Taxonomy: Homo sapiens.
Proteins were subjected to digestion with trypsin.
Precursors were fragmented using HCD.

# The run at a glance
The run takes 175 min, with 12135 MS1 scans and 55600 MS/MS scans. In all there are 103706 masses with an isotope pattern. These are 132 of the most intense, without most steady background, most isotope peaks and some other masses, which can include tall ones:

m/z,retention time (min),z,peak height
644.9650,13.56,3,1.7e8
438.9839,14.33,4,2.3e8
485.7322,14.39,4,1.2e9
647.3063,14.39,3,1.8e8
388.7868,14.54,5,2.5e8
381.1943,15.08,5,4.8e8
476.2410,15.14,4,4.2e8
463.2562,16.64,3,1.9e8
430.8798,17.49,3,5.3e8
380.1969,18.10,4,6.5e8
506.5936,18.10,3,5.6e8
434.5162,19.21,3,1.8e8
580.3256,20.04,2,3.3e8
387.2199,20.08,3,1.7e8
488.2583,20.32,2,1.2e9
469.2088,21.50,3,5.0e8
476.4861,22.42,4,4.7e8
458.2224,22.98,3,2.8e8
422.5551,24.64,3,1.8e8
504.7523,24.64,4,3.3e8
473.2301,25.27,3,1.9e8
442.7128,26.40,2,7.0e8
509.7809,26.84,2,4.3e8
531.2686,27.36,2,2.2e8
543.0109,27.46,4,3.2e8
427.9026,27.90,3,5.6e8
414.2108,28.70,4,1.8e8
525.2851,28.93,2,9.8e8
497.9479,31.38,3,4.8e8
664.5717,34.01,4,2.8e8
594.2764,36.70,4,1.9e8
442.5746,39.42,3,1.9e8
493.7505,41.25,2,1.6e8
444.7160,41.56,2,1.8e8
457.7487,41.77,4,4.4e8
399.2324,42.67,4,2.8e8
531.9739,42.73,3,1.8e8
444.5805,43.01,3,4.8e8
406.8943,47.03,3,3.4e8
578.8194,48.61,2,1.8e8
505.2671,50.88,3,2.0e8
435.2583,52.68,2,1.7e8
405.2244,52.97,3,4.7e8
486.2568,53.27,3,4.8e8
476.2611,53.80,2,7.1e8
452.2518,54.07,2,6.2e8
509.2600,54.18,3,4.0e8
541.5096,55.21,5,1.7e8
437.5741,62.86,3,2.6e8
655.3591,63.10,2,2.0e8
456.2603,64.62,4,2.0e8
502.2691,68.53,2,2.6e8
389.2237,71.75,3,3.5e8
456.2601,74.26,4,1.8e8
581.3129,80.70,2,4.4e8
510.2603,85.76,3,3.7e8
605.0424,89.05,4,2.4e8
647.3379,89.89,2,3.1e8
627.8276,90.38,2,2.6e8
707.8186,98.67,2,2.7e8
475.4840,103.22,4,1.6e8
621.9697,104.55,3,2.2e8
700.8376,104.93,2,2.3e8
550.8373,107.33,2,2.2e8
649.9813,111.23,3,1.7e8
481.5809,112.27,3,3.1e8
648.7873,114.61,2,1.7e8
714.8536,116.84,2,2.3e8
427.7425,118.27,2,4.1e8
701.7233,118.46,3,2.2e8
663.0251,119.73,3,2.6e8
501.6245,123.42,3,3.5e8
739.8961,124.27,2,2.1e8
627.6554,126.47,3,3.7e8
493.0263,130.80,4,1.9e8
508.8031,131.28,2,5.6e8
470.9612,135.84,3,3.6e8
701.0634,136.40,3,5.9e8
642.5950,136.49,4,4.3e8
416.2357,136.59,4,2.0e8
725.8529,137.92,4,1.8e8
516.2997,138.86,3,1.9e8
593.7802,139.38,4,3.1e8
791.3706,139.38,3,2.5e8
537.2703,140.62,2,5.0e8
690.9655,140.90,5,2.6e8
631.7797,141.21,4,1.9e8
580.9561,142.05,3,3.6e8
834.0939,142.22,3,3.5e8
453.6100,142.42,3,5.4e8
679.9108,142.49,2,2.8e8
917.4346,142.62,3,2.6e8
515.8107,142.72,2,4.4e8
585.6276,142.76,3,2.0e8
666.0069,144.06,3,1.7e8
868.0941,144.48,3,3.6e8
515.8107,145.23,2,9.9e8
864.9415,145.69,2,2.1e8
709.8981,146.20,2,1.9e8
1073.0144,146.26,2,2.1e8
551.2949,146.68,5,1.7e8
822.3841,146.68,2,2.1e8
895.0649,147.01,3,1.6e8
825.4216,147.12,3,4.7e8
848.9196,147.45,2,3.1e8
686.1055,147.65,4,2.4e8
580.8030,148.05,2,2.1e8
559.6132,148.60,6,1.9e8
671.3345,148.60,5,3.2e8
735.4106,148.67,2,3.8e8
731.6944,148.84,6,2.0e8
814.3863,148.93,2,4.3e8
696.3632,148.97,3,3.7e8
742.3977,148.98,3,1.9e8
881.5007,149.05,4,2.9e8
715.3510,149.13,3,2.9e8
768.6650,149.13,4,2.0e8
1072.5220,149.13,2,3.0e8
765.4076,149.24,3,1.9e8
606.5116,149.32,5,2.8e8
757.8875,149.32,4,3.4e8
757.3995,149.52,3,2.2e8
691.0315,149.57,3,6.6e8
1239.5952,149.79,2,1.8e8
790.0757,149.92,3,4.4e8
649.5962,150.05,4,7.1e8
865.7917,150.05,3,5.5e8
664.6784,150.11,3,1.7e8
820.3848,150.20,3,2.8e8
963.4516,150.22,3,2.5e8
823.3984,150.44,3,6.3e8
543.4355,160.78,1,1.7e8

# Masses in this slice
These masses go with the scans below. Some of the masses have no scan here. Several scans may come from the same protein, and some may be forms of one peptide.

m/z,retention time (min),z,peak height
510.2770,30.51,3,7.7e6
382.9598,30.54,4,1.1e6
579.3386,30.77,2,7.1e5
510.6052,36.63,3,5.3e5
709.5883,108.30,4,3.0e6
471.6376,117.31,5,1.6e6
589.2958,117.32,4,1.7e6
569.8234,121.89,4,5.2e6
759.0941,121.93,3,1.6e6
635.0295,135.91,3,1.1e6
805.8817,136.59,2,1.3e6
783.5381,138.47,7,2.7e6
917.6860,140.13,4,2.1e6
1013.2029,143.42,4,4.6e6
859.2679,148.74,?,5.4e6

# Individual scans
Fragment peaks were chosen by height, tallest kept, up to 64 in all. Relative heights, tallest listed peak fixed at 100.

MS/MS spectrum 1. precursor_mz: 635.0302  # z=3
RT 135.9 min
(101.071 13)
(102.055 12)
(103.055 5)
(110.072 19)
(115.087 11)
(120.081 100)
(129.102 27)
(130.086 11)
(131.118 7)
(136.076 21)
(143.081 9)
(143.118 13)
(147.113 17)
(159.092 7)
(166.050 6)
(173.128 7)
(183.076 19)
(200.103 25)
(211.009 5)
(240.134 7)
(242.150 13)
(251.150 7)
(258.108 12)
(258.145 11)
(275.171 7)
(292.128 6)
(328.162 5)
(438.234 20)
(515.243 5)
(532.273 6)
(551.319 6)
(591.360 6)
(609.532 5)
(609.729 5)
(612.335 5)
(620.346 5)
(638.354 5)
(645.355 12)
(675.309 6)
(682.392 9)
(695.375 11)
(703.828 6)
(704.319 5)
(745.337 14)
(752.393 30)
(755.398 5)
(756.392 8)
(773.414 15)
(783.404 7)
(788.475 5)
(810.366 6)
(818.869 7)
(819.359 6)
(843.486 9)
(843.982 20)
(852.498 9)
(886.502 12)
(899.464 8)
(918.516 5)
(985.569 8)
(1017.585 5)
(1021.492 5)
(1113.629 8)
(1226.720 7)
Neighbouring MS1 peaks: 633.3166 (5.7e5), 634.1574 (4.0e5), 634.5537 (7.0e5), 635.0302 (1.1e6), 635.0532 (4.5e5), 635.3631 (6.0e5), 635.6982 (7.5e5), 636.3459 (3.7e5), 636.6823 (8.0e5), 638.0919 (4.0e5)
Peak labels: 147.113 [y1], 532.273 [y4], 645.355 [y5], 773.414 [y6], 886.502 [y7], 985.569 [y8], 1113.629 [y9], 1226.720 [y10], 682.392 [y11(2+)], 788.475 [y13(2+)], 852.498 [y14(2+)], 200.103 [b2], 328.162 [b3], 918.516 [b8], 1017.585 [b9], 129.102 [y1-18], 130.086 [y1-17], 258.145 [y2-18], 515.243 [y4-17], 755.398 [y6-18], 756.392 [y6-17], 843.486 [y14-18(2+)], 843.982 [y14-17(2+)], 183.076 [b2-17], 101.071 [immonium Q], 102.055 [immonium E], 110.072 [immonium H]
Candidate: AQQVLHLQVLQLQQEK (very strong)
Source protein: Leucine zipper putative tumor suppressor 1 (LZTS1, Q9Y250)

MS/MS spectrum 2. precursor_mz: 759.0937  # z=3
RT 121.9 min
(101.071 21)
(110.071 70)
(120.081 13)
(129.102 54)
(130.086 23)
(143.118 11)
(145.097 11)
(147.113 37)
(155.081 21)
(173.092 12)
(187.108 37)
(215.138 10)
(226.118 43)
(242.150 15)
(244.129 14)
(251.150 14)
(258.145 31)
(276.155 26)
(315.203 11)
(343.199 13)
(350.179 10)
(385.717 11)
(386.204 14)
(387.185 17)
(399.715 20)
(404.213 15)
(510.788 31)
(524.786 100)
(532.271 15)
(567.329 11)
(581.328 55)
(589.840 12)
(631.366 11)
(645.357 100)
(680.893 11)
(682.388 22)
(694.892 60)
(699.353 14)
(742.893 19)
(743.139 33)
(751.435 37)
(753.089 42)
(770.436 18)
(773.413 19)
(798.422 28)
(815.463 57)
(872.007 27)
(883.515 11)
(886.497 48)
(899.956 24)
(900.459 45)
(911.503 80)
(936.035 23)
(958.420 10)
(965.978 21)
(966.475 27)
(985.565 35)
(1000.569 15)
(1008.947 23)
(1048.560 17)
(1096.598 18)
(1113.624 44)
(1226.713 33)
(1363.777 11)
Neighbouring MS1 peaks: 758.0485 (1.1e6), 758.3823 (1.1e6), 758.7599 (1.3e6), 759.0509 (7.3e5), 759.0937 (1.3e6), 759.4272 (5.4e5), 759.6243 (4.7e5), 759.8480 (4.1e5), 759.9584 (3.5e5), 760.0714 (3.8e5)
Peak labels: 147.113 [y1], 276.155 [y2], 404.213 [y3], 532.271 [y4], 645.357 [y5], 773.413 [y6], 886.497 [y7], 985.565 [y8], 1113.624 [y9], 1226.713 [y10], 1363.777 [y11], 682.388 [y11(2+)], 699.353 [b6], 350.179 [b6(2+)], 798.422 [b7], 399.715 [b7(2+)], 911.503 [b8], 1048.560 [b9], 524.786 [b9(2+)], 581.328 [b10(2+)], 694.892 [b12(2+)], 751.435 [b13(2+)], 815.463 [b14(2+)], 872.007 [b15(2+)], 936.035 [b16(2+)], 129.102 [y1-18], 130.086 [y1-17], 258.145 [y2-18], 386.204 [y3-18], 387.185 [y3-17], 1096.598 [y9-17], 883.515 [a8], 753.089 [prec-17(3+)], 242.150 [int LQ], 251.150 [int LH], 101.071 [immonium Q], 110.071 [immonium H]
Candidate: SQRAQQVLHLQVLQLQQEK selected as M+1 (very strong)
Source protein: Leucine zipper putative tumor suppressor 1 (LZTS1, Q9Y250)

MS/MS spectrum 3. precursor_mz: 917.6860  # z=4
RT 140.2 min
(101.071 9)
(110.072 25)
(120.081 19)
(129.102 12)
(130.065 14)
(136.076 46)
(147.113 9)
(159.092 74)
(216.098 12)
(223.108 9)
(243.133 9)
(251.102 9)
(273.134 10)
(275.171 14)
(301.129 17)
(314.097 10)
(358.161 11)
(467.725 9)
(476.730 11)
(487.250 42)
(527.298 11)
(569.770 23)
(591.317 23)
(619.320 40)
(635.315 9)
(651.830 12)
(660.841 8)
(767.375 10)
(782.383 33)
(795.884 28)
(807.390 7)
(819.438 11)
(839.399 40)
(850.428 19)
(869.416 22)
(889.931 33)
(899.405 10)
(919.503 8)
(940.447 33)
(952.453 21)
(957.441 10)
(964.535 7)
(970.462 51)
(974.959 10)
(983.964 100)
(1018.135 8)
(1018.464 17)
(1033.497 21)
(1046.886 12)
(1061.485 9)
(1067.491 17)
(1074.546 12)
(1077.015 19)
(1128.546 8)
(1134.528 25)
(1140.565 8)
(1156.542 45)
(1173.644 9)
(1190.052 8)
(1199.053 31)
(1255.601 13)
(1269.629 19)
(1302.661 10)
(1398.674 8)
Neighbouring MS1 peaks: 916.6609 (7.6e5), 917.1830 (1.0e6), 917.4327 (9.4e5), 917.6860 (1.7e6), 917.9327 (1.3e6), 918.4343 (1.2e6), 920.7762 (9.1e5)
Peak labels: 147.113 [y1], 275.171 [y3], 487.250 [y5], 1302.661 [y13], 651.830 [y13(2+)], 767.375 [y16(2+)], 795.884 [y17(2+)], 839.399 [y18(2+)], 889.931 [y19(2+)], 940.447 [y20(2+)], 983.964 [y21(2+)], 1033.497 [y22(2+)], 1077.015 [y23(2+)], 1134.528 [y24(2+)], 1199.053 [y25(2+)], 1255.601 [y26(2+)], 619.320 [b5], 782.383 [b6], 869.416 [b7], 970.462 [b8], 1156.542 [b9], 1269.629 [b10], 635.315 [b10(2+)], 1398.674 [b11], 129.102 [y1-18], 974.959 [y21-18(2+)], 1190.052 [y25-18(2+)], 952.453 [b8-18], 476.730 [b8-18(2+)], 569.770 [b9-18(2+)], 1128.546 [a9], 223.108 [int YS-28], 243.133 [int LE], 251.102 [int YS], 358.161 [int LED], 110.072 [immonium H], 120.081 [immonium F], 136.076 [immonium Y], 159.092 [immonium W]
Candidate: RDSFIYSTWLEDSVSTTSGGSSPGPSRSPHPDAGK selected as M+2 (very strong)
Source protein: Rap1 GTPase-activating protein 1 (RAP1GAP, P47736)

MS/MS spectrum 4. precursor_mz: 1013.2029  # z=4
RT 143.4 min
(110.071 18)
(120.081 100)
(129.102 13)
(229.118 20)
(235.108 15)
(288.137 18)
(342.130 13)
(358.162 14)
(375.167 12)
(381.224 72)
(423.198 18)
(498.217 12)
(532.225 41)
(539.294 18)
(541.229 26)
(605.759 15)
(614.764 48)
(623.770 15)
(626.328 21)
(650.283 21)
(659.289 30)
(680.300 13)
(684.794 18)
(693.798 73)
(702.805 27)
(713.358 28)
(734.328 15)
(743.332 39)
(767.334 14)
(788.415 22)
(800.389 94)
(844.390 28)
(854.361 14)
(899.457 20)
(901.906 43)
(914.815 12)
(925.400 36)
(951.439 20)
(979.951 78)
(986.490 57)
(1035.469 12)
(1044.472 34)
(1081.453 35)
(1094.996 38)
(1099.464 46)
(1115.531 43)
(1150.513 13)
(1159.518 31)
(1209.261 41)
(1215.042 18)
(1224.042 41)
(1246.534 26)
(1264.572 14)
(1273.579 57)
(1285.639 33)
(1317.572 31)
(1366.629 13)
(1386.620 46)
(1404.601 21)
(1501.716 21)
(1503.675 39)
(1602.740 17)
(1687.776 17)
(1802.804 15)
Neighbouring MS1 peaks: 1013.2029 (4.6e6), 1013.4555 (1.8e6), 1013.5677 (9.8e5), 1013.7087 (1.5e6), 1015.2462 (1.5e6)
Peak labels: 381.224 [y3], 539.294 [y5], 626.328 [y6], 713.358 [y7], 800.389 [y8], 899.457 [y9], 986.490 [y10], 1115.531 [y11], 1285.639 [y13], 1501.716 [y15], 1687.776 [y17], 844.390 [y17(2+)], 1802.804 [y18], 901.906 [y18(2+)], 951.439 [y19(2+)], 979.951 [y20(2+)], 1044.472 [y21(2+)], 1094.996 [y22(2+)], 1159.518 [y23(2+)], 1224.042 [y24(2+)], 1273.579 [y25(2+)], 1366.629 [y27(2+)], 680.300 [b6], 767.334 [b7], 854.361 [b8], 925.400 [b9], 1099.464 [b11], 1246.534 [b12], 623.770 [b12(2+)], 1317.572 [b13], 659.289 [b13(2+)], 1404.601 [b14], 702.805 [b14(2+)], 1503.675 [b15], 1602.740 [b16], 129.102 [y1-18], 1035.469 [y21-18(2+)], 1150.513 [y23-18(2+)], 1215.042 [y24-18(2+)], 1264.572 [y25-18(2+)], 375.167 [b7-18(2+)], 1081.453 [b11-18], 541.229 [b11-18(2+)], 614.764 [b12-18(2+)], 650.283 [b13-18(2+)], 693.798 [b14-18(2+)], 743.332 [b15-18(2+)], 235.108 [a2], 229.118 [int VE], 358.162 [int VEE], 110.071 [immonium H], 120.081 [immonium F]
Candidate: DFSRSSSSASSFASVVEETEGVDGEDTGLESVSSSGTPHK selected as M+1 (very strong)
Source protein: Rap1 GTPase-activating protein 1 (RAP1GAP, P47736)

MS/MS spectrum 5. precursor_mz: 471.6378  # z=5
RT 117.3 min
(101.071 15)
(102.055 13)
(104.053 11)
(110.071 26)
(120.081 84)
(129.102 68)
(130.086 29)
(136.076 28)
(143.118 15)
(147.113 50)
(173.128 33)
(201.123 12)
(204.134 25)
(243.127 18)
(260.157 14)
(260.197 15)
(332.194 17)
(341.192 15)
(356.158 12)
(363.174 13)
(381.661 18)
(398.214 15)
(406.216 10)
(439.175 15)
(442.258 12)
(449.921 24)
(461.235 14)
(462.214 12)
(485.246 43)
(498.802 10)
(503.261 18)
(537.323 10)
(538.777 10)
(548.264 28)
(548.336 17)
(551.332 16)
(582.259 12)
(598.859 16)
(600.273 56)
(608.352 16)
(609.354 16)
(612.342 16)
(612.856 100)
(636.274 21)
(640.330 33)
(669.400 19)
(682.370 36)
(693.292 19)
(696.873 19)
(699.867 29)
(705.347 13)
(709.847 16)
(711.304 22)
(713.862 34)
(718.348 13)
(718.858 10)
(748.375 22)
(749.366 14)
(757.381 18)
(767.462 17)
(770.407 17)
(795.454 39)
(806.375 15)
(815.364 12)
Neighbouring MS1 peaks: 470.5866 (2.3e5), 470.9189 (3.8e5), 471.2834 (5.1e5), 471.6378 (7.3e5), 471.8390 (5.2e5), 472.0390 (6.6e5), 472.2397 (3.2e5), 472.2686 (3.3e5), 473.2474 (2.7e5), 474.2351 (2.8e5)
Peak labels: 147.113 [y1], 204.134 [y2], 341.192 [y3], 398.214 [y4], 485.246 [y5], 243.127 [y5(2+)], 600.273 [y6], 815.364 [y8], 806.375 [b7], 696.873 [b12(2+)], 770.407 [b13(2+)], 129.102 [y1-18], 130.086 [y1-17], 582.259 [y6-18], 711.304 [y7-17], 356.158 [y7-17(2+)], 709.847 [y13-17(2+)], 101.071 [immonium Q], 110.071 [immonium H], 120.081 [immonium F], 136.076 [immonium Y]
Candidate: LNRYSDGLLRFGFSQDSGHGK (very strong)
Source protein: Leucine zipper putative tumor suppressor 1 (LZTS1, Q9Y250)

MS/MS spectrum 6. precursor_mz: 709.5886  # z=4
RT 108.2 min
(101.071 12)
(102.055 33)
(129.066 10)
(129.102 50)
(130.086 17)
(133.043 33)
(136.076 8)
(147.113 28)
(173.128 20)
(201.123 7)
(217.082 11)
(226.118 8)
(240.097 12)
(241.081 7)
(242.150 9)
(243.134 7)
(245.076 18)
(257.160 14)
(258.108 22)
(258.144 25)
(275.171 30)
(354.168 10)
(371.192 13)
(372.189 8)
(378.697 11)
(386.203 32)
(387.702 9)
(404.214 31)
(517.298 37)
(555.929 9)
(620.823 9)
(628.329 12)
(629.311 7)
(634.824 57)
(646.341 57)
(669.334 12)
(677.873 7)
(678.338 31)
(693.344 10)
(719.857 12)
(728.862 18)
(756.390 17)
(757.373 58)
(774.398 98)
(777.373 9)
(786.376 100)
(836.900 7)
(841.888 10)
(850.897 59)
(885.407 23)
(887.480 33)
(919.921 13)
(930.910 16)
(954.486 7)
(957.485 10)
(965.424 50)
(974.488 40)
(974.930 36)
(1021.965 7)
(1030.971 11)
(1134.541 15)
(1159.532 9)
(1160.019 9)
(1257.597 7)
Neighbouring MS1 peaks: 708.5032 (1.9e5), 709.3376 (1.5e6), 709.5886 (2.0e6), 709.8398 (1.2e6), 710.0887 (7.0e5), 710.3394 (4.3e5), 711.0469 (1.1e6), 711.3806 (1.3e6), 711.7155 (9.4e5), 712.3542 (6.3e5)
Peak labels: 147.113 [y1], 275.171 [y2], 404.214 [y3], 517.298 [y4], 646.341 [y5], 774.398 [y6], 387.702 [y6(2+)], 887.480 [y7], 1134.541 [y9], 372.189 [b4], 634.824 [b12(2+)], 678.338 [b13(2+)], 728.862 [b14(2+)], 786.376 [b15(2+)], 850.897 [b16(2+)], 930.910 [b17(2+)], 1030.971 [b19(2+)], 129.102 [y1-18], 130.086 [y1-17], 257.160 [y2-18], 258.144 [y2-17], 386.203 [y3-18], 628.329 [y5-18], 629.311 [y5-17], 756.390 [y6-18], 757.373 [y6-17], 378.697 [y6-18(2+)], 957.485 [y8-17], 226.118 [b5-18(2+)], 669.334 [b13-18(2+)], 719.857 [b14-18(2+)], 777.373 [b15-18(2+)], 841.888 [b16-18(2+)], 965.424 [b18-18(2+)], 1021.965 [b19-18(2+)], 173.128 [int IS-28], 201.123 [int IS], 217.082 [int TD], 240.097 [int QE-18], 242.150 [int IQ], 243.134 [int EL], 245.076 [int DE], 258.108 [int QE], 371.192 [int IQE], 101.071 [immonium Q], 102.055 [immonium E], 133.043 [immonium C(cam)]
Candidate: ADKGPSC[Carbamidomethyl]VRSPISTDEC[Carbamidomethyl]SIQELEQK selected as M+1 (very strong)
Source protein: Leucine zipper putative tumor suppressor 1 (LZTS1, Q9Y250)

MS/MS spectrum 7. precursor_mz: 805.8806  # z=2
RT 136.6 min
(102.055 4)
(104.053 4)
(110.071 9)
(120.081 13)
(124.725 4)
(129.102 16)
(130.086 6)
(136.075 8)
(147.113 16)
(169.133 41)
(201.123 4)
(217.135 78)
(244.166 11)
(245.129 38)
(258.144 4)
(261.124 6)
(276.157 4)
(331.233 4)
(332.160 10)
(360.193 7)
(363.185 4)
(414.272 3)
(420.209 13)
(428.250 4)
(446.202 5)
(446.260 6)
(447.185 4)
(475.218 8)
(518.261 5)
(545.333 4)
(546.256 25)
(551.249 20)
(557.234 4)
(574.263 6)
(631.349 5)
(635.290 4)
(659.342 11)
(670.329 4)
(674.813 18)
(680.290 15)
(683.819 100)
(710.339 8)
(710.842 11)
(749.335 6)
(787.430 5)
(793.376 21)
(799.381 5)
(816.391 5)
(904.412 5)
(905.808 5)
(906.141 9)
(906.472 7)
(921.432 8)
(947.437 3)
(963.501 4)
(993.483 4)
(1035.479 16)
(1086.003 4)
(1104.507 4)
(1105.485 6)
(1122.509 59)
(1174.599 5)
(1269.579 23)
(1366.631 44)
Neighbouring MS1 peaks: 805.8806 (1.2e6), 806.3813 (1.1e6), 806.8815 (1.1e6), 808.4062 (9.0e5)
Peak labels: 147.113 [y1], 276.157 [y2], 363.185 [y3], 420.209 [y4], 551.249 [y5], 680.290 [y6], 793.376 [y7], 921.432 [y8], 1035.479 [y9], 1122.509 [y10], 1269.579 [y11], 635.290 [y11(2+)], 1366.631 [y12], 683.819 [y12(2+)], 749.335 [y13(2+)], 245.129 [b2], 129.102 [y1-18], 130.086 [y1-17], 258.144 [y2-18], 904.412 [y8-17], 1104.507 [y10-18], 1105.485 [y10-17], 674.813 [y12-18(2+)], 217.135 [a2], 332.160 [int PFS], 446.202 [int PFSN], 574.263 [int PFSNQ], 102.055 [immonium E], 104.053 [immonium M], 120.081 [immonium F]
Candidate: LMPFSNQLEMGSEK (very strong)
Source protein: Leucine zipper putative tumor suppressor 1 (LZTS1, Q9Y250)

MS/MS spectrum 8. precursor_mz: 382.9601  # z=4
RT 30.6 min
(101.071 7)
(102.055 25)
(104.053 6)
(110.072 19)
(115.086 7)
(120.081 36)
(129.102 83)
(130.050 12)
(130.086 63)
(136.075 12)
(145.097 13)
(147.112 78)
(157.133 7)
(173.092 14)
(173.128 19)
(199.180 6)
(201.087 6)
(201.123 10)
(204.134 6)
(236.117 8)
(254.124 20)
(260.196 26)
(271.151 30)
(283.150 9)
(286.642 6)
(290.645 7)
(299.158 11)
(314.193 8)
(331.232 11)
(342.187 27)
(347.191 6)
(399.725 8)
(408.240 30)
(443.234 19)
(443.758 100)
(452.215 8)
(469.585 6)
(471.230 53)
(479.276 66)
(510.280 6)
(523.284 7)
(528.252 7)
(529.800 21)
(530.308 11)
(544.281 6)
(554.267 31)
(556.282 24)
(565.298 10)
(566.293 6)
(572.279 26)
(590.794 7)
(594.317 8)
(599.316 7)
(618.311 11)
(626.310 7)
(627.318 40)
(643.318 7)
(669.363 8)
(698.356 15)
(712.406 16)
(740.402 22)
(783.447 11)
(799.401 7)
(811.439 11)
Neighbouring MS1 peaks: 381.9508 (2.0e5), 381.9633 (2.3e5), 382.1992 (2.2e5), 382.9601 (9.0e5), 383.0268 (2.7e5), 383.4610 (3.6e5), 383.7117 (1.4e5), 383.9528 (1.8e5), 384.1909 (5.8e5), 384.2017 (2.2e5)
Peak labels: 147.112 [y1], 260.196 [y2], 331.232 [y3], 408.240 [y7(2+)], 443.758 [y8(2+)], 479.276 [y9(2+)], 529.800 [y10(2+)], 594.317 [y11(2+)], 271.151 [b2], 342.187 [b3], 471.230 [b4], 236.117 [b4(2+)], 572.279 [b5], 286.642 [b5(2+)], 643.318 [b6], 129.102 [y1-18], 130.086 [y1-17], 399.725 [y7-17(2+)], 254.124 [b2-17], 554.267 [b5-18], 590.794 [b11-18(2+)], 626.310 [b12-18(2+)], 314.193 [a3], 443.234 [a4], 544.281 [a5], 510.280 [prec(3+)], 145.097 [int TA-28], 173.092 [int TA], 201.087 [int AE], 101.071 [immonium Q], 102.055 [immonium E]
Candidate: NRAETAAQRAEALK (very strong)
Source protein: Rap1 GTPase-activating protein 1 (RAP1GAP, P47736)

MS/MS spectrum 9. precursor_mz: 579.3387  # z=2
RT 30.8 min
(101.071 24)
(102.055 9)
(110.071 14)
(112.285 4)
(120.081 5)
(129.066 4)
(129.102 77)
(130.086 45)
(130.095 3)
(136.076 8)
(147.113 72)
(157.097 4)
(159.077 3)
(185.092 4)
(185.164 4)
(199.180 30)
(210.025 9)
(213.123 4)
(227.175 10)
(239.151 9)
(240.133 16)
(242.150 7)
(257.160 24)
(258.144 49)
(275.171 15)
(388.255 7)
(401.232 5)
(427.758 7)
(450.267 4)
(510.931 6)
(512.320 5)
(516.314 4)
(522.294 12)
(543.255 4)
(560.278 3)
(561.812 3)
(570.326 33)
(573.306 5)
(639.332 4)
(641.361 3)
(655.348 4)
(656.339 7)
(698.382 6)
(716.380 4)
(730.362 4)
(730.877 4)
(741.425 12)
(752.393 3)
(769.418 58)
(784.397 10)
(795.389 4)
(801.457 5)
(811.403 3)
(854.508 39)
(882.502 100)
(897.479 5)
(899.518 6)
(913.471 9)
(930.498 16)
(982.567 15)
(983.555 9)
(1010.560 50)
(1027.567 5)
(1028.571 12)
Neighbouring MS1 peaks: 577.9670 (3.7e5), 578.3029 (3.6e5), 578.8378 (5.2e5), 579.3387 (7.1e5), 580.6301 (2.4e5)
Peak labels: 147.113 [y1], 275.171 [y2], 388.255 [y3], 516.314 [y5], 801.457 [y7], 401.232 [y7(2+)], 930.498 [y8], 522.294 [y9(2+)], 227.175 [b2], 512.320 [b4], 641.361 [b5], 698.382 [b6], 769.418 [b7], 882.502 [b8], 1010.560 [b9], 129.102 [y1-18], 130.086 [y1-17], 257.160 [y2-18], 258.144 [y2-17], 913.471 [y8-17], 752.393 [b7-17], 199.180 [a2], 741.425 [a7], 854.508 [a8], 982.567 [a9], 570.326 [prec-17(2+)], 129.066 [int GA], 242.150 [int LQ], 101.071 [immonium Q], 102.055 [immonium E]
Candidate: LLEREGALQK selected as M+1 (very strong)
Source protein: Leucine zipper putative tumor suppressor 1 (LZTS1, Q9Y250)

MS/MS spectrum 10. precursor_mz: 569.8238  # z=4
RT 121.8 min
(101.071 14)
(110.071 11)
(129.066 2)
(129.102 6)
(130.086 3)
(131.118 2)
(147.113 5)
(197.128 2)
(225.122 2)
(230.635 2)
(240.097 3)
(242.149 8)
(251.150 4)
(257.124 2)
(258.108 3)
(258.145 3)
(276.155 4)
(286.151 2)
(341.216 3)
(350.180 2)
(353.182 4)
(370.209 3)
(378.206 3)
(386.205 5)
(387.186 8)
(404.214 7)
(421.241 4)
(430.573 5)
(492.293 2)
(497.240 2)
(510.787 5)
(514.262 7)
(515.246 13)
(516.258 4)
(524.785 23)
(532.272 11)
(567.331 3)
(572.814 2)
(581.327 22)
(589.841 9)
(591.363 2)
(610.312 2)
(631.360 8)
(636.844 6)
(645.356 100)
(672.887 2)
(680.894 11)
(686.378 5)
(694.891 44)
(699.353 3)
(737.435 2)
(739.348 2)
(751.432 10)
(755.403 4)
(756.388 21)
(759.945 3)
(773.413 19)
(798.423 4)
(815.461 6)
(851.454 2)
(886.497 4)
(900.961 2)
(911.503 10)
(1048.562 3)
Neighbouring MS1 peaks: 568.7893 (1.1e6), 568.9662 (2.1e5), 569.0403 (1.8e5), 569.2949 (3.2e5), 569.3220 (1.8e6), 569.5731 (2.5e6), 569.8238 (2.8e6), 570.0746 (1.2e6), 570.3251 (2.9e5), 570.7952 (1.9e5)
Peak labels: 147.113 [y1], 276.155 [y2], 404.214 [y3], 532.272 [y4], 645.356 [y5], 773.413 [y6], 886.497 [y7], 286.151 [b5(2+)], 699.353 [b6], 350.180 [b6(2+)], 798.423 [b7], 911.503 [b8], 1048.562 [b9], 524.785 [b9(2+)], 581.327 [b10(2+)], 430.573 [b11(3+)], 694.891 [b12(2+)], 751.432 [b13(2+)], 815.461 [b14(2+)], 129.102 [y1-18], 130.086 [y1-17], 258.145 [y2-18], 386.205 [y3-18], 387.186 [y3-17], 514.262 [y4-18], 515.246 [y4-17], 755.403 [y6-18], 756.388 [y6-17], 378.206 [y6-18(2+)], 572.814 [b10-17(2+)], 636.844 [b11-17(2+)], 686.378 [b12-17(2+)], 240.097 [int QE-18], 242.149 [int LQ], 251.150 [int LH], 257.124 [int QQ], 258.108 [int QE], 341.216 [int QVL], 370.209 [int QLQ], 492.293 [int LHLQ], 101.071 [immonium Q], 110.071 [immonium H]
Candidate: SQRAQQVLHLQVLQLQQEK selected as M+2 (very strong)
Source protein: Leucine zipper putative tumor suppressor 1 (LZTS1, Q9Y250)

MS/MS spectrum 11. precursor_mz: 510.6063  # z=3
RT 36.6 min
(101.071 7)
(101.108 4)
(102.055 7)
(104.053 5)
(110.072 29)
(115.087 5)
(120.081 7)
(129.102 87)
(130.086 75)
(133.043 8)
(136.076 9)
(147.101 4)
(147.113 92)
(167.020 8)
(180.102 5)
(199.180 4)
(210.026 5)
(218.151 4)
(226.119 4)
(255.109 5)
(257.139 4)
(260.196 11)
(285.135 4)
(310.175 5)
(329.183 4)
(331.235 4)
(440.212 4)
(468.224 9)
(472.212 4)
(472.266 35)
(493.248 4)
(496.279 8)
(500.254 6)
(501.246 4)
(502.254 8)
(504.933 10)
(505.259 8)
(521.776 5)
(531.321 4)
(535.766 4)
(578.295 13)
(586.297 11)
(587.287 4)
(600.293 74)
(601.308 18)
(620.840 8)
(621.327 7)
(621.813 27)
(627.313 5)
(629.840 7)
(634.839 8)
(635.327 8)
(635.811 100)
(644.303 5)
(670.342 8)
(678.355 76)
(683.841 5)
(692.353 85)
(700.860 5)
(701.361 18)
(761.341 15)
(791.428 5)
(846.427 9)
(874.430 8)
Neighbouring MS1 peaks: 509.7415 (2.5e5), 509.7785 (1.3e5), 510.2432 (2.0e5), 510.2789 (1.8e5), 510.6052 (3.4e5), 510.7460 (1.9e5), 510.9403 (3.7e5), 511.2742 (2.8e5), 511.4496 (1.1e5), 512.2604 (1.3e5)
Compared with scan 8, the neutral mass is about 0.99 Da heavier. Recurring here: scan 8's y1, y2 and y3. Moved by the same mass: that scan's b4 to 472.212, b6 to 644.303.
Peak labels: 147.113 [y1], 260.196 [y2], 331.235 [y3], 531.321 [y5], 629.840 [y12(2+)], 472.266 [y13(3+)], 472.212 [b4], 644.303 [b6], 500.254 [b9(2+)], 535.766 [b10(2+)], 600.293 [b11(2+)], 635.811 [b12(2+)], 692.353 [b13(2+)], 129.102 [y1-18], 130.086 [y1-17], 620.840 [y12-18(2+)], 621.327 [y12-17(2+)], 255.109 [b2-17], 683.841 [b13-17(2+)], 504.933 [prec-17(3+)], 101.071 [immonium Q], 101.108 [immonium K], 102.055 [immonium E]
Candidate: N[Deamidated]RAETAAQRAEALK (very strong)
Source protein: Rap1 GTPase-activating protein 1 (RAP1GAP, P47736)

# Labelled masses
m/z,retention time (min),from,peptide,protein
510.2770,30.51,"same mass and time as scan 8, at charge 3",NRAETAAQRAEALK,RAP1GAP
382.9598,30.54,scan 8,NRAETAAQRAEALK,RAP1GAP
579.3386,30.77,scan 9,LLEREGALQK selected as M+1,LZTS1
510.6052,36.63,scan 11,N[Deamidated]RAETAAQRAEALK,RAP1GAP
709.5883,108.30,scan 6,ADKGPSC[Carbamidomethyl]VRSPISTDEC[Carbamidomethyl]SIQELEQK selected as M+1,LZTS1
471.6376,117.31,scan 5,LNRYSDGLLRFGFSQDSGHGK,LZTS1
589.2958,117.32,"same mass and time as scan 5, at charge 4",LNRYSDGLLRFGFSQDSGHGK,LZTS1
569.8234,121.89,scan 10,SQRAQQVLHLQVLQLQQEK selected as M+2,LZTS1
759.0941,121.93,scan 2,SQRAQQVLHLQVLQLQQEK selected as M+1,LZTS1
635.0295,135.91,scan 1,AQQVLHLQVLQLQQEK,LZTS1
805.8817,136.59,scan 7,LMPFSNQLEMGSEK,LZTS1
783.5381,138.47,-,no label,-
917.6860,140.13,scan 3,RDSFIYSTWLEDSVSTTSGGSSPGPSRSPHPDAGK selected as M+2,RAP1GAP
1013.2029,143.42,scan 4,DFSRSSSSASSFASVVEETEGVDGEDTGLESVSSSGTPHK selected as M+1,RAP1GAP
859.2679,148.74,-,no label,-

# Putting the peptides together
- Scans 1, 2, 5, 6, 7, 9 and 10: 6 peptides of Leucine zipper putative tumor suppressor 1 (LZTS1, Q9Y250). These scans cover residues 34-54, 106-119, 245-279 and 324-342 of its 596 residues.
- Scans 3, 4, 8 and 11: 3 peptides of Rap1 GTPase-activating protein 1 (RAP1GAP, P47736). These scans cover residues 550-638 of its 663 residues.